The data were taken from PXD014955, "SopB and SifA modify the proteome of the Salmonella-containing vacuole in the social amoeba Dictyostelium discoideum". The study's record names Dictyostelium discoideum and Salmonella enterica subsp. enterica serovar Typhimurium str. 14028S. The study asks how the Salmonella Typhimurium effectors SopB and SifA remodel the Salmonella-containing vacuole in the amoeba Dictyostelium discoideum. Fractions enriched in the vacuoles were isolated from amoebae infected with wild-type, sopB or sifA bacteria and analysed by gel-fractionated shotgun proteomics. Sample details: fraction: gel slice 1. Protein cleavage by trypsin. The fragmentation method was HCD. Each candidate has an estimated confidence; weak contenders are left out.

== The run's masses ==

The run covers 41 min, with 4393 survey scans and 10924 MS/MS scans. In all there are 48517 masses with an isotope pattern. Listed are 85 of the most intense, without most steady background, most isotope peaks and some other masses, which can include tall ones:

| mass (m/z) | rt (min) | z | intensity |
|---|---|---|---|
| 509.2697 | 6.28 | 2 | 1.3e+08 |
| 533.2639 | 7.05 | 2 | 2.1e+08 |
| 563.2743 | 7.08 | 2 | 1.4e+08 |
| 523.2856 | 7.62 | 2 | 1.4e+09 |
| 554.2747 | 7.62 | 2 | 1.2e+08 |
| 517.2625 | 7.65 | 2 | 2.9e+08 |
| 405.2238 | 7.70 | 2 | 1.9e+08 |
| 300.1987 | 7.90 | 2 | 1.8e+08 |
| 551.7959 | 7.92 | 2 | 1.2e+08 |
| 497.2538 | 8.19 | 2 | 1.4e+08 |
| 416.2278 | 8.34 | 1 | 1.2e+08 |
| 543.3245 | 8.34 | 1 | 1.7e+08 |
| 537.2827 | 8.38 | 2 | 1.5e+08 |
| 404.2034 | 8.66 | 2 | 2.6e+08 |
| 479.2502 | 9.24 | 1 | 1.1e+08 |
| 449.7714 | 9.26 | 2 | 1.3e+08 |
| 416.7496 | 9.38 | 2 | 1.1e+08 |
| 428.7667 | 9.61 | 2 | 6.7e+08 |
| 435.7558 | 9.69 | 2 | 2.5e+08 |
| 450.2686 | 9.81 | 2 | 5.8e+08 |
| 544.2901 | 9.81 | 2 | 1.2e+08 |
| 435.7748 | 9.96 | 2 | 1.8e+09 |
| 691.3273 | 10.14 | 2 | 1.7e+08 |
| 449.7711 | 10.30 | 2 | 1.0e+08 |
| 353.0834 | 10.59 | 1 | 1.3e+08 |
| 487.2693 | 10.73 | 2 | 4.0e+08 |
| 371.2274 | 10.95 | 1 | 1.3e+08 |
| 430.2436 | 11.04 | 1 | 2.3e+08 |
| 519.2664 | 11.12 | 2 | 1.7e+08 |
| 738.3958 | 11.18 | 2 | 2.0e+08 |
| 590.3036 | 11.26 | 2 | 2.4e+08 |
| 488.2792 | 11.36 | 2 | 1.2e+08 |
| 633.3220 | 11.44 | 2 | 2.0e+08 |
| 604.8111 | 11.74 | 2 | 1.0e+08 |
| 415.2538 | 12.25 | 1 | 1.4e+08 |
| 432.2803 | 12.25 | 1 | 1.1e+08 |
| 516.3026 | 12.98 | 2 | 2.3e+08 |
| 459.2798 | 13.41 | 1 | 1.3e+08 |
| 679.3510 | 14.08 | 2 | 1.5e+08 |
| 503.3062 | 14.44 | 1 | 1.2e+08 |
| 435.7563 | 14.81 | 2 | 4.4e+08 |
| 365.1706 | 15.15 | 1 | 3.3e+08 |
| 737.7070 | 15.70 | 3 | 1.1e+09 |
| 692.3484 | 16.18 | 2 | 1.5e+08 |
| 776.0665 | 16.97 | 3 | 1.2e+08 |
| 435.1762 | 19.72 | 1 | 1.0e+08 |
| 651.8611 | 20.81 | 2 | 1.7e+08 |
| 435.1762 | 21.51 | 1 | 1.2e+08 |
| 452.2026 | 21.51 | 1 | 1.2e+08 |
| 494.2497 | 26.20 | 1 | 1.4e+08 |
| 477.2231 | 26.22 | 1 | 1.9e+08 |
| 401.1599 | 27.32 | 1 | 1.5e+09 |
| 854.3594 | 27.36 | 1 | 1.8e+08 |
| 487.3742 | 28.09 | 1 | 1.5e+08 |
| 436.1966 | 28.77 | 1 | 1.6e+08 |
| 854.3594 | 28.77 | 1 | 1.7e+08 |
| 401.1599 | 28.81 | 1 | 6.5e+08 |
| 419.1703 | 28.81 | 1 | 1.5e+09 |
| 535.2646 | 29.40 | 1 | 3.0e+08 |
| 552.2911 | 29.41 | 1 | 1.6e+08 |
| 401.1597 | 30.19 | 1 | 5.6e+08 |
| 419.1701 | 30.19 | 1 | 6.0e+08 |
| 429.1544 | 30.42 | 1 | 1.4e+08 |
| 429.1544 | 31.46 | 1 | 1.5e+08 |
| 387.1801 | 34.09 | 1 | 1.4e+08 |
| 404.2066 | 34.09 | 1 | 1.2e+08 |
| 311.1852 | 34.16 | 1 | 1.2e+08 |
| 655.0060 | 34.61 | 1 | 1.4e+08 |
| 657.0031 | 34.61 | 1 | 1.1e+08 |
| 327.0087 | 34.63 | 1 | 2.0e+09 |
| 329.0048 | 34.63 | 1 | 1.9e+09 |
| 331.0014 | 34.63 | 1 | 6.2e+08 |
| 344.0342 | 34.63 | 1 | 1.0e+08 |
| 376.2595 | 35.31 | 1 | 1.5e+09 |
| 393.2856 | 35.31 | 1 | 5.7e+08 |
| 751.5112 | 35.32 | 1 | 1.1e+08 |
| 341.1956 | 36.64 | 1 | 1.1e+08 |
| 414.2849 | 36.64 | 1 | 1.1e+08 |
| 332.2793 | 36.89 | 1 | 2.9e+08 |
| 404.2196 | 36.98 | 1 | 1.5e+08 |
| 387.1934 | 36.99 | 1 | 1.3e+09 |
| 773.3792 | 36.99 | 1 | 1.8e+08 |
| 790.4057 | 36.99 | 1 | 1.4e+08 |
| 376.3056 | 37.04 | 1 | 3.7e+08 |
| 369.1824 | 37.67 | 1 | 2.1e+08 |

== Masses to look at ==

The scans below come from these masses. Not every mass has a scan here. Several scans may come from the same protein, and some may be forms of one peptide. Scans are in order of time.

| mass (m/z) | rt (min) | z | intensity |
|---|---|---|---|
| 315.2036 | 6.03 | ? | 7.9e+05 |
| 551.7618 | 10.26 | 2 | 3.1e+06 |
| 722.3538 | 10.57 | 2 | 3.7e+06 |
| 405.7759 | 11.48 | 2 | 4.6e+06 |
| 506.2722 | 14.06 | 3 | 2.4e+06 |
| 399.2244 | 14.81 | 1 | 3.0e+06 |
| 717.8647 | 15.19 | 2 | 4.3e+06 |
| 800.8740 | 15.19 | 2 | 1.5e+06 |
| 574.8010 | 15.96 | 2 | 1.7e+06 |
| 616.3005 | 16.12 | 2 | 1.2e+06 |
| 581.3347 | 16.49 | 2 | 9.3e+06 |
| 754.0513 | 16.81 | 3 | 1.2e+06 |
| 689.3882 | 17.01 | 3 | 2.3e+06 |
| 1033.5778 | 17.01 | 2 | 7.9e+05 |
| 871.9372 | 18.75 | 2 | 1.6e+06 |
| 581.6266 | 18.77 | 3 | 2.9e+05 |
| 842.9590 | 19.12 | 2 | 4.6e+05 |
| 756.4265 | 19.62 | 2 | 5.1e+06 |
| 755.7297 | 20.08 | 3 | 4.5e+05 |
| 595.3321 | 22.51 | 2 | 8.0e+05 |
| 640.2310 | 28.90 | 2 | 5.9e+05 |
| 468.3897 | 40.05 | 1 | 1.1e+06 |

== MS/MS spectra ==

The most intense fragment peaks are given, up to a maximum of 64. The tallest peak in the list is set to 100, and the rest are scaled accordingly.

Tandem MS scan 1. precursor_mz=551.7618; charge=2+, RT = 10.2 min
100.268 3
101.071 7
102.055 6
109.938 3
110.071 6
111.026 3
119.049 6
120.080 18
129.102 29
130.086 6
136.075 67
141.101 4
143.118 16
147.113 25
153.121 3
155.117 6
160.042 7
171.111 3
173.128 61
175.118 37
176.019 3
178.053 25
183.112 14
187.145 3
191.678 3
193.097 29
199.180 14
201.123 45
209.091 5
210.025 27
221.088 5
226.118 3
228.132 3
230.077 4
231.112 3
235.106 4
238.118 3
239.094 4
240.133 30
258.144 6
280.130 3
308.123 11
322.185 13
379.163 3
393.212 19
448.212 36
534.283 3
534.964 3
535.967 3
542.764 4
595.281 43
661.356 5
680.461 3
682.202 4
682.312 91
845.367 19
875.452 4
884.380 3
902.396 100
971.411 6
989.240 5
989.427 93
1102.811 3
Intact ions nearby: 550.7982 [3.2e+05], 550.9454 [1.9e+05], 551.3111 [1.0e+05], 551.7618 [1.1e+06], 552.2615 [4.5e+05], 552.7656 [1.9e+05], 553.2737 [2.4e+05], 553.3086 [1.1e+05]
Best candidate: LSGYSFGSER (near certain)
From: Multifunctional protein pyr1-3 (pyr1-3, P20054)
Peaks accounted for: 902.40: y8+ | 989.43: y9+ | 682.31: y6+ | 136.08: imm. Y | 173.13: a2+ | 201.12: b2+ | 595.28: y5+ | 175.12: y1+ | 448.21: y4+ | 240.13: b3-H2O+ | 845.37: y7+ | 120.08: imm. F | 183.11: b2-H2O+ | 308.12: SGY internal | 102.06: imm. E | 971.41: y9-H2O+ | 258.14: b3+ | 235.11: SF internal | 884.38: y8-H2O+ | 379.16: SFGS internal

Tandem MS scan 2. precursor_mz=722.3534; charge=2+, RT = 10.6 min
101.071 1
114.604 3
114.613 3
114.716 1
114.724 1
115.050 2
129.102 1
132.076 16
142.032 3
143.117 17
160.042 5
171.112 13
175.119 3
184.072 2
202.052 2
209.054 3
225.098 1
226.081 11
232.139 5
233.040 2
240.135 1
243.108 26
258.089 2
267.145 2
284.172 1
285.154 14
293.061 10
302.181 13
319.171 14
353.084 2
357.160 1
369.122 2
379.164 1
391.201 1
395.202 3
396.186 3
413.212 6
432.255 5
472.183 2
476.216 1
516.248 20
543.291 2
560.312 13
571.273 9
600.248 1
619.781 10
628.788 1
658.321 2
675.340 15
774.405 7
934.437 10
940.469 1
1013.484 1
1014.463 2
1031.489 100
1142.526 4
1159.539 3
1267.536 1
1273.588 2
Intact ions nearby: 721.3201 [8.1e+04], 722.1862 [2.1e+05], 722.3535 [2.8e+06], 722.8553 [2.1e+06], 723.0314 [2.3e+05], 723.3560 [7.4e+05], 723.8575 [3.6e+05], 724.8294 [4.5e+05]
Best candidate: GLNQPC[Carbamidomethyl]VDQISGR (near certain)
From: Multifunctional protein pyr1-3 (pyr1-3, P20054)
Peaks accounted for: 1031.49: y9+ | 243.11: NQ internal | 516.25: y9++ | 143.12: a2+ | 675.34: y6+ | 285.15: b3+ | 319.17: y3+ | 171.11: b2+ | 560.31: y5+ | 934.44: y8+ | 571.27: y10-H2O++ | 774.41: y7+ | 413.21: b4+ | 432.26: y4+ | 232.14: y2+ | 1142.53: y10-NH3+ | 1159.54: y10+ | 396.19: b4-NH3+ | 395.20: b4-H2O+ | 175.12: y1+ | 258.09: PC[Carbamidomethyl] internal | 472.18: PC[Carbamidomethyl]VD internal | 1014.46: y9-NH3+ | 543.29: y5-NH3+ | 267.15: b3-H2O+ | 1273.59: y11+ | 1013.48: y9-H2O+ | 101.07: imm. Q | 628.79: y11-NH3++ | 357.16: PC[Carbamidomethyl]V internal

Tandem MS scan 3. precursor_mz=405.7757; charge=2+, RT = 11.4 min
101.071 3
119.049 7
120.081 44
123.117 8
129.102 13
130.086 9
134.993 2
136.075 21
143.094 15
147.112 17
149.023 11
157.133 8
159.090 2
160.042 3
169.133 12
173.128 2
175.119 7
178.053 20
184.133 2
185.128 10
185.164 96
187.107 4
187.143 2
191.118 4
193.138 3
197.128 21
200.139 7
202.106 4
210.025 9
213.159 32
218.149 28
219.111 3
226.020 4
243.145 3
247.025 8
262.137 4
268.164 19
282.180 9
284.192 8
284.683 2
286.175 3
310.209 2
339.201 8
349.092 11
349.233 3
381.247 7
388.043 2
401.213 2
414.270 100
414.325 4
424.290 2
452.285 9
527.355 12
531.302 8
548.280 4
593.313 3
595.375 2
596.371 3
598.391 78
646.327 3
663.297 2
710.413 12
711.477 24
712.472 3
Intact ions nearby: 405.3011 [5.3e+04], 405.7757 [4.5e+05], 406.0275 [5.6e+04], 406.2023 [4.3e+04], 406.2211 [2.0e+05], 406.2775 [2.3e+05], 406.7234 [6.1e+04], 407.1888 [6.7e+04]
Best candidate: VLALPVAK (near certain)
From: Multifunctional protein pyr1-3 (pyr1-3, P20054)
Peaks accounted for: 414.27: y4+ | 185.16: a2+ | 598.39: y6+ | 213.16: b2+ | 218.15: y2+ | 711.48: y7+ | 197.13: PV internal | 268.16: PVA internal | 147.11: y1+ | 129.10: y1-H2O+ | 169.13: PV-CO internal | 527.36: y5+ | 185.13: LA internal | 130.09: y1-NH3+ | 282.18: ALP internal | 284.19: b3+ | 157.13: LA-CO internal | 381.25: ALPV internal | 200.14: y2-H2O+ | 310.21: LPV internal

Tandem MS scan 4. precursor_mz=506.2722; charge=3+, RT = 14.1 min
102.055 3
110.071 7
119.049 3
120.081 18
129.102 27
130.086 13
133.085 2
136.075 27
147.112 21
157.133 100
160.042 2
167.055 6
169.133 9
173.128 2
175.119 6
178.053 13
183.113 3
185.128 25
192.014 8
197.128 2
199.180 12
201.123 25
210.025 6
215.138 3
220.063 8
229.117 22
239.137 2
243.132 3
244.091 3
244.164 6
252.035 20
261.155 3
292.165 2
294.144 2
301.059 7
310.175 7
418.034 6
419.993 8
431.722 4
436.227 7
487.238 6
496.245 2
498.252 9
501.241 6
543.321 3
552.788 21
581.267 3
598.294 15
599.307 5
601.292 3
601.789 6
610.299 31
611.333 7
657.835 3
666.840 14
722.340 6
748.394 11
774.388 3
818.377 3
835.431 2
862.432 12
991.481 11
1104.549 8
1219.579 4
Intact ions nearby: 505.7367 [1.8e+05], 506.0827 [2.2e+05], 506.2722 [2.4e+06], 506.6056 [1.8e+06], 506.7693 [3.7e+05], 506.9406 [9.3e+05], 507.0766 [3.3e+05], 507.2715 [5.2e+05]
Best candidate: AIIDLENHLSTYK (near certain)
From: Multifunctional protein pyr1-3 (pyr1-3, P20054)
Peaks accounted for: 157.13: a2+ | 610.30: y10++ | 129.10: y1-H2O+ | 136.08: imm. Y | 185.13: b2+ | 201.12: LS internal | 229.12: ID internal | 147.11: y1+ | 552.79: y9++ | 666.84: y11++ | 130.09: y1-NH3+ | 862.43: y7+ | 748.39: y6+ | 991.48: y8+ | 498.25: y4+ | 1104.55: y9+ | 310.18: y2+ | 110.07: imm. H | 611.33: y5+ | 601.79: y10-NH3++ | 487.24: y8-H2O++ | 1219.58: y10+ | 431.72: y7++ | 243.13: LE internal | 102.06: imm. E | 244.09: EN internal | 601.29: y10-H2O++ | 183.11: LS-H2O internal | 657.84: y11-H2O++ | 215.14: LE-CO internal | 496.25: y8++ | 292.17: y2-H2O+ | 173.13: LS-CO internal

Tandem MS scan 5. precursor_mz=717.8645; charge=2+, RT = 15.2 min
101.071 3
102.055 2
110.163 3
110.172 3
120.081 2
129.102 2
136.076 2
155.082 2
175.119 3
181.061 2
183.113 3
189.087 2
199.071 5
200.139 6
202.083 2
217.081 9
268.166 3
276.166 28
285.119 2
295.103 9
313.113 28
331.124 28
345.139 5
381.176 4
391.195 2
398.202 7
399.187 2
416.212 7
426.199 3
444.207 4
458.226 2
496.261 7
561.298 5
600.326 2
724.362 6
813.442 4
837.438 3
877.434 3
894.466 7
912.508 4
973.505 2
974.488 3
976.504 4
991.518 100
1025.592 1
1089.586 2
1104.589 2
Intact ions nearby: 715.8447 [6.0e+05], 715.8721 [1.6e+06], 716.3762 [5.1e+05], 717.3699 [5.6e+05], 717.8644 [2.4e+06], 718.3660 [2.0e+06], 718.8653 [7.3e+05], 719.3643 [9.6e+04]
Best candidate: ESNIPGLYGIDTR (near certain)
From: Multifunctional protein pyr1-3 (pyr1-3, P20054)
Peaks accounted for: 991.52: y9+ | 276.17: y2+ | 331.12: b3+ | 313.11: b3-H2O+ | 217.08: b2+ | 416.21: a4+ | 496.26: y9++ | 894.47: y8+ | 724.36: y6+ | 561.30: y5+ | 199.07: b2-H2O+ | 444.21: b4+ | 175.12: y1+ | 877.43: y8-NH3+ | 974.49: y9-NH3+ | 837.44: y7+ | 268.17: IPG internal | 426.20: b4-H2O+ | 136.08: imm. Y | 189.09: a2+ | 155.08: PG internal | 391.20: y3+ | 202.08: SN internal | 973.51: y9-H2O+ | 102.06: a1+

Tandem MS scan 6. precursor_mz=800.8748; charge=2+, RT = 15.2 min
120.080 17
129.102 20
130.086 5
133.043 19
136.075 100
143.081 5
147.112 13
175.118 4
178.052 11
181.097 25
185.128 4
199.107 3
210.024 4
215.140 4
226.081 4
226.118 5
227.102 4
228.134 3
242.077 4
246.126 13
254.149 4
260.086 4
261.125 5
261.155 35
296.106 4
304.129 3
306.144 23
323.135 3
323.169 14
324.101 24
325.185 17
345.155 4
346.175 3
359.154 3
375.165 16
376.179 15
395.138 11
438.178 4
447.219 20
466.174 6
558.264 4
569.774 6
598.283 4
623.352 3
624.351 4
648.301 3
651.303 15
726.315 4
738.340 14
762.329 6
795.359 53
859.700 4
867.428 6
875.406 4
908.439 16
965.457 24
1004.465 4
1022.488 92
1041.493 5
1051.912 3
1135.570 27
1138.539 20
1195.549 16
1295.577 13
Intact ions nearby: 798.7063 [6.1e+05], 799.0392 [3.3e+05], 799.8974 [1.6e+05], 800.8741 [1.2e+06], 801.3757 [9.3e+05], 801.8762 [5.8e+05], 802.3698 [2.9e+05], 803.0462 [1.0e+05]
Best candidate: AAYC[Carbamidomethyl]LGGLGSGFADNK (near certain)
From: Multifunctional protein pyr1-3 (pyr1-3, P20054)
Peaks accounted for: 136.08: imm. Y | 1022.49: y11+ | 795.36: y8+ | 261.16: y2+ | 1135.57: y12+ | 965.46: y10+ | 324.10: YC[Carbamidomethyl] internal | 306.14: b3+ | 447.22: y4+ | 129.10: y1-H2O+ | 133.04: imm. C(cam) | 120.08: imm. F | 908.44: y9+ | 376.18: y3+ | 651.30: y6+ | 738.34: y7+ | 147.11: y1+ | 395.14: AYC[Carbamidomethyl] internal | 466.17: b4+ | 130.09: y1-NH3+ | 143.08: b2+ | 1004.47: y11-H2O+ | 296.11: YC[Carbamidomethyl]-CO internal | 438.18: a4+ | 359.15: y3-NH3+ | 648.30: y13++ | 228.13: LGG internal

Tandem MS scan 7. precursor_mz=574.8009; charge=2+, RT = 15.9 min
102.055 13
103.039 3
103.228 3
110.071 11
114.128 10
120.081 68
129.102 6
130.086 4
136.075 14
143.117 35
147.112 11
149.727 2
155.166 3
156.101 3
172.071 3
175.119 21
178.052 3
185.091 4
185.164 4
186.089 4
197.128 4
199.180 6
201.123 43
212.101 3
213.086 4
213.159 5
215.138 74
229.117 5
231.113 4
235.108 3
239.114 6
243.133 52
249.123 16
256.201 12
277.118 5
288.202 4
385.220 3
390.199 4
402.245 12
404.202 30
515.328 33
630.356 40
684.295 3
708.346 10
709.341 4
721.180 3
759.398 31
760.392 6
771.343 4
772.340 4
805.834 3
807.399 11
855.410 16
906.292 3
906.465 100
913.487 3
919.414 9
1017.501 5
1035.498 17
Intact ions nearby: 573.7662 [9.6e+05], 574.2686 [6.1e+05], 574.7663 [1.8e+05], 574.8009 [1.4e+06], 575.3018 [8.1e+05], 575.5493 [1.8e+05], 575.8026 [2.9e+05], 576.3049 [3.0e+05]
Best candidate: LEFEDINLR (near certain)
From: Multifunctional protein pyr1-3 (pyr1-3, P20054)
Peaks accounted for: 906.47: y7+ | 215.14: a2+ | 120.08: imm. F | 243.13: b2+ | 201.12: DI-CO internal | 630.36: y5+ | 515.33: y4+ | 759.40: y6+ | 175.12: y1+ | 1035.50: y8+ | 249.12: EF-CO internal | 102.06: imm. E | 402.25: y3+ | 229.12: DI internal | 1017.50: y8-H2O+ | 277.12: EF internal | 288.20: y2+ | 390.20: b3+ | 385.22: y3-NH3+

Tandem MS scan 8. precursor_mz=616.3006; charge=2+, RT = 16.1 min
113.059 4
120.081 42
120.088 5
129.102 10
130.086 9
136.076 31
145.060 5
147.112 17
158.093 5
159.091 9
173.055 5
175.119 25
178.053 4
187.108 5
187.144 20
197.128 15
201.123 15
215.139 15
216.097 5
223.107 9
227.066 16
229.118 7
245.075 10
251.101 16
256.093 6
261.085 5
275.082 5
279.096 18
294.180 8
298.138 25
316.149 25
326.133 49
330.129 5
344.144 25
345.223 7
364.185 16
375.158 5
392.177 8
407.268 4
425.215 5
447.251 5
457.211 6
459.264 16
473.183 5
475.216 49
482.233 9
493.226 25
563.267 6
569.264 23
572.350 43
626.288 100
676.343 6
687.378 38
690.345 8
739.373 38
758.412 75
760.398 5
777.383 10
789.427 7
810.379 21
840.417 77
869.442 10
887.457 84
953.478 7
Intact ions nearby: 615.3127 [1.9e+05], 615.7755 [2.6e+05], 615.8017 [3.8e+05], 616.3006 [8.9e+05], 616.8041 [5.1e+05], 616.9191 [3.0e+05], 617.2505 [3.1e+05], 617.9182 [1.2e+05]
Best candidate: [Formyl]-SYITLGSGSYR (very likely)
From: Multifunctional protein pyr1-3 (pyr1-3, P20054)
Peaks accounted for: 626.29: y6+ | 840.42: y8+ | 475.22: b4-H2O+ | 739.37: y7+ | 136.08: imm. Y | 175.12: y1+ | 493.23: b4+ | 569.26: y5+ | 279.10: b2+ | 364.19: a3+ | 251.10: a2+ | 482.23: y4+ | 392.18: b3+ | 425.22: y3+ | 261.09: b2-H2O+ | 158.09: y1-NH3+

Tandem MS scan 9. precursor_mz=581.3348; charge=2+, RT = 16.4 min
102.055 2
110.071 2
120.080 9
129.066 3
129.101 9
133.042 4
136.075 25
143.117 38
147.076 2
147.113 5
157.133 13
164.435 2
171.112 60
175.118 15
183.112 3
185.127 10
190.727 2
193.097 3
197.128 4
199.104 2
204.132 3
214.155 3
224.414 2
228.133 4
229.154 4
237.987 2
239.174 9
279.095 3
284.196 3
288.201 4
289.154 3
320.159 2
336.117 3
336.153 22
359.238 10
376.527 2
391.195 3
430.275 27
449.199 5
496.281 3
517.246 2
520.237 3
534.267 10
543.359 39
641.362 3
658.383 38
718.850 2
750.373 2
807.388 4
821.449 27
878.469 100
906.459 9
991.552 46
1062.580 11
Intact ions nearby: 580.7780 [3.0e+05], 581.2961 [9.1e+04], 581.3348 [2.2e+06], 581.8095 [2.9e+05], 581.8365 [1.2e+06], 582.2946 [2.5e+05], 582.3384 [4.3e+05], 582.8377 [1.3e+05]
Best candidate: VALGYDLAALR (near certain)
From: Multifunctional protein pyr1-3 (pyr1-3, P20054)
Peaks accounted for: 878.47: y8+ | 171.11: b2+ | 991.55: y9+ | 543.36: y5+ | 143.12: a2+ | 658.38: y6+ | 821.45: y7+ | 430.28: y4+ | 136.08: imm. Y | 175.12: y1+ | 157.13: AL-CO internal | 1062.58: y10+ | 185.13: AL internal | 359.24: y3+ | 449.20: LGYD internal | 288.20: y2+ | 279.10: YD internal | 284.20: b3+ | 336.12: GYD internal | 496.28: y9++ | 641.36: y6-NH3+

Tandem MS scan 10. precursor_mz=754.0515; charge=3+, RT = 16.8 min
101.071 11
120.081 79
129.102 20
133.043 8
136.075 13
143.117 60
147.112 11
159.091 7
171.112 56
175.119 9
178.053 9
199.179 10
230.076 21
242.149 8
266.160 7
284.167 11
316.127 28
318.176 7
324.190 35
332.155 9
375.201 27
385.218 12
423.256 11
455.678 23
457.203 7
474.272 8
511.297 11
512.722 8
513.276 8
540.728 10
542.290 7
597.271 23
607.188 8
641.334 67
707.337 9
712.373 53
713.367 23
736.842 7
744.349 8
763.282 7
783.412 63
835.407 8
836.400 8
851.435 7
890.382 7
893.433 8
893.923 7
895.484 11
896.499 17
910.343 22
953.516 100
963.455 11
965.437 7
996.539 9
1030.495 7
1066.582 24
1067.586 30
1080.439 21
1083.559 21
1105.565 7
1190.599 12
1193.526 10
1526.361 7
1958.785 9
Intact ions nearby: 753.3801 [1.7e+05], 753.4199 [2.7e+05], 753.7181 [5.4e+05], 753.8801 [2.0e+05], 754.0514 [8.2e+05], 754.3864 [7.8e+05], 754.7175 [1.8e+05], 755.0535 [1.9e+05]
Best candidate: AVFGVC[Carbamidomethyl]M[Oxidation]GNQLLGLAAGAQTHK picked at isotope +1 (near certain)
From: Multifunctional protein pyr1-3 (pyr1-3, P20054)
Peaks accounted for: 953.52: y10+ | 120.08: imm. F | 641.33: y6+ | 783.41: y8+ | 143.12: a2+ | 171.11: b2+ | 712.37: y7+ | 1067.59: y11+ isotope | 375.20: b4+ | 1066.58: y11+ | 1080.44: b10+ | 129.10: y1-H2O+ | 896.50: y9+ | 385.22: y3+ | 101.07: imm. Q | 147.11: y1+ | 284.17: y2+ | 1193.53: b11+ | 513.28: y4+ | 474.27: b5+ | 242.15: QL internal | 893.43: y17++ | 133.04: imm. C(cam) | 266.16: y2-H2O+ | 318.18: b3+

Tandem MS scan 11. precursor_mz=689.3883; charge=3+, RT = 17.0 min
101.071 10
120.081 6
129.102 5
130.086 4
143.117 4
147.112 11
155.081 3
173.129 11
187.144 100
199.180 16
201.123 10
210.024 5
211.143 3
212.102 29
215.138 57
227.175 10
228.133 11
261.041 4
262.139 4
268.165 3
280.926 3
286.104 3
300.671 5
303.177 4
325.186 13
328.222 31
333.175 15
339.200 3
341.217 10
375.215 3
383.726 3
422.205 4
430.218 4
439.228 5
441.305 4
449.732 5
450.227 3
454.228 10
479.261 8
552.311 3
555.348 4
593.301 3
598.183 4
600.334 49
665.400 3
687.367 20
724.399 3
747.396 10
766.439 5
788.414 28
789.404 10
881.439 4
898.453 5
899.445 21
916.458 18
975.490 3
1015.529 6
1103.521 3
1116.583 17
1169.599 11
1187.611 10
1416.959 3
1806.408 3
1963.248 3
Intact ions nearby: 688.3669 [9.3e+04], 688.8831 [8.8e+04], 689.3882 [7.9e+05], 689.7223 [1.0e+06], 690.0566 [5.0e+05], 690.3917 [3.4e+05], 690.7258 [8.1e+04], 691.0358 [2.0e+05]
Best candidate: TILINPNIATVQTSPGLADK (near certain)
From: Multifunctional protein pyr1-3 (pyr1-3, P20054)
Peaks accounted for: 187.14: a2+ | 215.14: b2+ | 600.33: y6+ | 328.22: b3+ | 212.10: NP internal | 788.41: y8+ | 899.45: y9-NH3+ | 687.37: y7+ | 916.46: y9+ | 1116.58: y11+ | 199.18: IL-CO internal | 333.18: y3+ | 325.19: INP internal | 173.13: TV-CO internal | 1169.60: y12-H2O+ | 147.11: y1+ | 228.13: IN internal | 101.07: imm. Q | 341.22: LIN internal | 747.40: y15-H2O++ | 227.18: IL internal | 1187.61: y12+ | 454.23: PGLAD internal | 201.12: TV internal | 1015.53: y10+ | 300.67: y6++ | 449.73: y9-H2O++ | 439.23: INPN internal | 766.44: b7+ | 129.10: y1-H2O+ | 898.45: y9-H2O+ | 555.35: b5+ | 262.14: y2+ | 441.31: b4+ | 130.09: y1-NH3+ | 339.20: PGLA internal | 450.23: y9-NH3++ | 155.08: PG internal | 268.17: PGL internal

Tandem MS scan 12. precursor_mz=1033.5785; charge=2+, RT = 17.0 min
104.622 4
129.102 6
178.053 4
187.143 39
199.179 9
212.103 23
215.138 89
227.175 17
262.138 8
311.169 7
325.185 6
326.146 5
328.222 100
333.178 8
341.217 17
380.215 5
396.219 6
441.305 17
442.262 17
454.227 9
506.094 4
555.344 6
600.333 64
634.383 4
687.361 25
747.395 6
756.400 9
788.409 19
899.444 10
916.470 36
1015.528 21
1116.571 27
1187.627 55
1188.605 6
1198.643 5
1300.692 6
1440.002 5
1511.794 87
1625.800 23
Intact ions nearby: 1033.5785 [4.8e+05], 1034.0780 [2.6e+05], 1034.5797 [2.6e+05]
Same neutral mass as scan 11, at another charge and at about the same time. The peaks in common include scan 11's y3+, y6+, y7+, y8+, y9+, y10+, y11+ and y12+.
Best candidate: TILINPNIATVQTSPGLADK (near certain)
From: Multifunctional protein pyr1-3 (pyr1-3, P20054)
Peaks accounted for: 328.22: b3+ | 215.14: b2+ | 1511.79: y15+ | 600.33: y6+ | 1187.63: y12+ | 187.14: a2+ | 916.47: y9+ | 1116.57: y11+ | 687.36: y7+ | 212.10: NP internal | 1015.53: y10+ | 788.41: y8+ | 441.31: b4+ | 341.22: LIN internal | 227.18: IL internal | 899.44: y9-NH3+ | 199.18: IL-CO internal | 454.23: PGLAD internal | 756.40: y15++ | 262.14: y2+ | 333.18: y3+ | 325.19: INP internal | 396.22: PNIA internal | 129.10: y1-H2O+ | 747.40: y15-H2O++ | 555.34: b5+ | 1300.69: y13+ | 326.15: NPN internal | 634.38: b6-H2O+

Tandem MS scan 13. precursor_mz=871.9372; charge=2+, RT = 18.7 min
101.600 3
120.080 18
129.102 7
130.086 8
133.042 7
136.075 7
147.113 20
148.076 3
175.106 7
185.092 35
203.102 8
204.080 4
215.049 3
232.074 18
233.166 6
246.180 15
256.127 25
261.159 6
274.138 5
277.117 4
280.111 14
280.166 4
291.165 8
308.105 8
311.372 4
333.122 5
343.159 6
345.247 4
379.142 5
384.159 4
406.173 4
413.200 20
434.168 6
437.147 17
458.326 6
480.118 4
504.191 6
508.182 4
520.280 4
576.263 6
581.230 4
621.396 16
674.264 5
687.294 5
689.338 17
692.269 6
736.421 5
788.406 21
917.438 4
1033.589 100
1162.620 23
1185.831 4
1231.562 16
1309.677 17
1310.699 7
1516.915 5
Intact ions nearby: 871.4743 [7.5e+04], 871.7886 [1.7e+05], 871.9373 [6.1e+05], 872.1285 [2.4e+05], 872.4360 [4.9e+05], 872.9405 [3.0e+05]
Best candidate: TTAC[Carbamidomethyl]FEPSLDYLVVK (near certain)
From: Multifunctional protein pyr1-3 (pyr1-3, P20054)
Peaks accounted for: 1033.59: y9+ | 185.09: b2-H2O+ | 256.13: b3-H2O+ | 1162.62: y10+ | 413.20: PSLD internal | 147.11: y1+ | 120.08: imm. F | 232.07: AC[Carbamidomethyl] internal | 437.15: C[Carbamidomethyl]FE internal | 621.40: y5+ | 246.18: y2+ | 280.11: C[Carbamidomethyl]F-CO internal | 203.10: b2+ | 130.09: y1-NH3+ | 308.11: C[Carbamidomethyl]F internal | 133.04: imm. C(cam) | 136.08: imm. Y | 175.11: a2+ | 129.10: y1-H2O+ | 434.17: b4+ | 576.26: PSLDY internal | 692.27: b6-H2O+ | 458.33: y4+ | 274.14: b3+ | 736.42: y6+ | 333.12: TAC[Carbamidomethyl] internal | 379.14: AC[Carbamidomethyl]F internal | 277.12: FE internal | 204.08: AC[Carbamidomethyl]-CO internal | 508.18: AC[Carbamidomethyl]FE internal | 345.25: y3+ | 406.17: a4+

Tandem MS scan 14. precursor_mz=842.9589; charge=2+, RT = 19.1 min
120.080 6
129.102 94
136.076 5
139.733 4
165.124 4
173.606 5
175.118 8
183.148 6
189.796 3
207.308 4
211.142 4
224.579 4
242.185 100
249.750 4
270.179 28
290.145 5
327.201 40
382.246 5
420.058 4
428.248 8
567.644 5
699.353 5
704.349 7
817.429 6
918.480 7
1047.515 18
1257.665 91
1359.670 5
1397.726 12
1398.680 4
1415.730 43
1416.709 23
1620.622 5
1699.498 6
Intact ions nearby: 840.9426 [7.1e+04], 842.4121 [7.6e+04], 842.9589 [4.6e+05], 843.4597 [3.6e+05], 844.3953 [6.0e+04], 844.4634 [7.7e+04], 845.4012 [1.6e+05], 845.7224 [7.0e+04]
Best candidate: [Carbamidomethyl]-VLGTPIETIIATEDR (likely)
From: Multifunctional protein pyr1-3 (pyr1-3, P20054), if the peptide is right
Peaks accounted for: 242.19: a2+ | 129.10: a1+ | 1257.67: y11+ | 1415.73: y13+ | 327.20: b3+ | 270.18: b2+ | 1047.52: y9+ | 1397.73: y13-H2O+ | 175.12: y1+ | 428.25: b4+ | 918.48: y8+ | 704.35: y6+ | 817.43: y7+ | 183.15: PI-CO internal | 290.15: y2+ | 699.35: y13-H2O++ | 1398.68: y13-NH3+ | 211.14: PI internal

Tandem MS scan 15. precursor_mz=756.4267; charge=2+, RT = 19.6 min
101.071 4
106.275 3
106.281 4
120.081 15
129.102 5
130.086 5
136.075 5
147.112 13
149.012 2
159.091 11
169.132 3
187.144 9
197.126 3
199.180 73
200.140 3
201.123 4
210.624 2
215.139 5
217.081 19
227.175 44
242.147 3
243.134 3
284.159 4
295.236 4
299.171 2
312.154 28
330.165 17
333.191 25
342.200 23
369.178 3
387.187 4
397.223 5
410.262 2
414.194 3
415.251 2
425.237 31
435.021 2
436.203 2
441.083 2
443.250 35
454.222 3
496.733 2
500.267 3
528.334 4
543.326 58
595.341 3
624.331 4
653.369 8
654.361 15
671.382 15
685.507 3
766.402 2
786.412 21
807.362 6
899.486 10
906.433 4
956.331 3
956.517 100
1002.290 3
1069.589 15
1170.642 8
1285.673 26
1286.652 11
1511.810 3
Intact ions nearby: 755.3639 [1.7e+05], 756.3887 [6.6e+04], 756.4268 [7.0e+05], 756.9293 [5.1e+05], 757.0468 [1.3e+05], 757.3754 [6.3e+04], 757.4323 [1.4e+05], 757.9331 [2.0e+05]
Best candidate: LLDTIGIDQPLWK (near certain)
From: Multifunctional protein pyr1-3 (pyr1-3, P20054)
Peaks accounted for: 956.52: y8+ | 199.18: a2+ | 543.33: y4+ | 227.18: b2+ | 443.25: b4+ | 425.24: b4-H2O+ | 312.15: LDT-H2O internal | 1285.67: y11+ | 333.19: y2+ | 342.20: b3+ | 786.41: y6+ | 217.08: DT internal | 330.17: LDT internal | 671.38: y5+ | 654.36: y5-NH3+ | 1069.59: y9+ | 147.11: y1+ | 159.09: imm. W | 899.49: y7+ | 187.14: TI-CO internal | 1170.64: y10+ | 129.10: y1-H2O+ | 215.14: TI internal | 397.22: PLW internal | 130.09: y1-NH3+ | 387.19: DTIG internal | 101.07: imm. Q | 595.34: b6-H2O+ | 414.19: GIDQ internal | 197.13: TI-H2O internal | 415.25: a4+

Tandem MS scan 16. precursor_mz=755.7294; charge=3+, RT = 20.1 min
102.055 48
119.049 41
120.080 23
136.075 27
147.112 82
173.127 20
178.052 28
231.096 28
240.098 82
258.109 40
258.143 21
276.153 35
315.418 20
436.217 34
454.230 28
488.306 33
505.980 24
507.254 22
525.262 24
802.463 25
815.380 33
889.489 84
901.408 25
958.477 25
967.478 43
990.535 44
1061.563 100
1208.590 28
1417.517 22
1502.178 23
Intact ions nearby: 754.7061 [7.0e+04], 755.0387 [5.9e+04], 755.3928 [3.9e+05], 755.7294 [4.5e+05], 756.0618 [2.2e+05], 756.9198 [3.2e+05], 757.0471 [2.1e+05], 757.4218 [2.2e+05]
Best candidate: EQLTALVTEAM[Oxidation]ATSSQVLVEK picked at isotope +1 (very likely)
From: Multifunctional protein pyr1-3 (pyr1-3, P20054)
Peaks accounted for: 1061.56: y10+ | 889.49: y8+ | 147.11: y1+ | 240.10: b2-H2O+ | 102.06: a1+ | 990.54: y9+ | 258.11: b2+ | 276.15: y2+ | 488.31: y4+ | 454.23: b4-H2O+ | 231.10: TE internal | 1208.59: y11+ | 802.46: y7+ | 525.26: b5-H2O+ | 258.14: y2-H2O+

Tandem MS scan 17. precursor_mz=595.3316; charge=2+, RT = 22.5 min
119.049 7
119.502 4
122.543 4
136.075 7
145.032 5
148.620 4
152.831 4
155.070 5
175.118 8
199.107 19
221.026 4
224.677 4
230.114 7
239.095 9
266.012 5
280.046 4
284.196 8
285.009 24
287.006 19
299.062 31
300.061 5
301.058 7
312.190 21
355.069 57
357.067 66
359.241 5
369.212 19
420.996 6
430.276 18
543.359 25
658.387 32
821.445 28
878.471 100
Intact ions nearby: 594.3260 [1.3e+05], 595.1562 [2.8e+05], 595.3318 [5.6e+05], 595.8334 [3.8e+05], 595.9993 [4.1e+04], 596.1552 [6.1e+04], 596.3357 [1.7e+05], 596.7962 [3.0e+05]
Relative to scan 9, the neutral mass is about 27.99 Da heavier. Recurring here: scan 9's y1+, y3+, y4+, y5+, y6+, y7+ and y8+. Moved by the same mass: scan 9's b2+ to 199.11, b3+ to 312.19.
Best candidate: [Formyl]-VALGYDLAALR (very likely)
From: Multifunctional protein pyr1-3 (pyr1-3, P20054)
Peaks accounted for: 878.47: y8+ | 658.39: y6+ | 821.45: y7+ | 543.36: y5+ | 312.19: b3+ | 369.21: b4+ | 199.11: b2+ | 430.28: y4+ | 175.12: y1+ | 284.20: a3+ | 136.08: imm. Y | 359.24: y3+

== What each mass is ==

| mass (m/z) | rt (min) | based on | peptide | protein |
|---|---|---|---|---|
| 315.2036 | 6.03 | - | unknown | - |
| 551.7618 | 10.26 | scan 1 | LSGYSFGSER | pyr1-3 |
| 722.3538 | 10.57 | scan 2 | GLNQPC[Carbamidomethyl]VDQISGR | pyr1-3 |
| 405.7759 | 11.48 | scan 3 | VLALPVAK | pyr1-3 |
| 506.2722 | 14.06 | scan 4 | AIIDLENHLSTYK | pyr1-3 |
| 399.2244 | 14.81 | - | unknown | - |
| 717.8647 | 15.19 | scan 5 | ESNIPGLYGIDTR | pyr1-3 |
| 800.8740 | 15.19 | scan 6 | AAYC[Carbamidomethyl]LGGLGSGFADNK | pyr1-3 |
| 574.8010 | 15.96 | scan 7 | LEFEDINLR | pyr1-3 |
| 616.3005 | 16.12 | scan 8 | [Formyl]-SYITLGSGSYR | pyr1-3 |
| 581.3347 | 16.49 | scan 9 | VALGYDLAALR | pyr1-3 |
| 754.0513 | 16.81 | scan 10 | AVFGVC[Carbamidomethyl]M[Oxidation]GNQLLGLAAGAQTHK picked at isotope +1 | pyr1-3 |
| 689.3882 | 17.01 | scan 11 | TILINPNIATVQTSPGLADK | pyr1-3 |
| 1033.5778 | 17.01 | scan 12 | TILINPNIATVQTSPGLADK | pyr1-3 |
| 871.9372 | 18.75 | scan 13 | TTAC[Carbamidomethyl]FEPSLDYLVVK | pyr1-3 |
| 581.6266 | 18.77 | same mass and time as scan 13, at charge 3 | TTAC[Carbamidomethyl]FEPSLDYLVVK | pyr1-3 |
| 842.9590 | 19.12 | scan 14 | [Carbamidomethyl]-VLGTPIETIIATEDR (uncertain) | pyr1-3, if the peptide is right |
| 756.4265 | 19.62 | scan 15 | LLDTIGIDQPLWK | pyr1-3 |
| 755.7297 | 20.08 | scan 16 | EQLTALVTEAM[Oxidation]ATSSQVLVEK picked at isotope +1 | pyr1-3 |
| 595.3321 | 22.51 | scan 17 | [Formyl]-VALGYDLAALR | pyr1-3 |
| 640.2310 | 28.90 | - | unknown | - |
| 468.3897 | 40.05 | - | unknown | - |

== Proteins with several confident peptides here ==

- Scans 1, 2, 3, 4, 5, 6, 7, 8, 9, 10, 11, 12, 13, 15, 16 and 17: 14 peptides of Multifunctional protein pyr1-3 (pyr1-3, P20054). These scans cover residues 19-28, 119-131, 157-165, 262-291, 298-310, 441-460, 567-603, 720-730, 737-751, 855-867, 948-958 and 1071-1083 of its 2225 residues. Scan 14 may belong here too.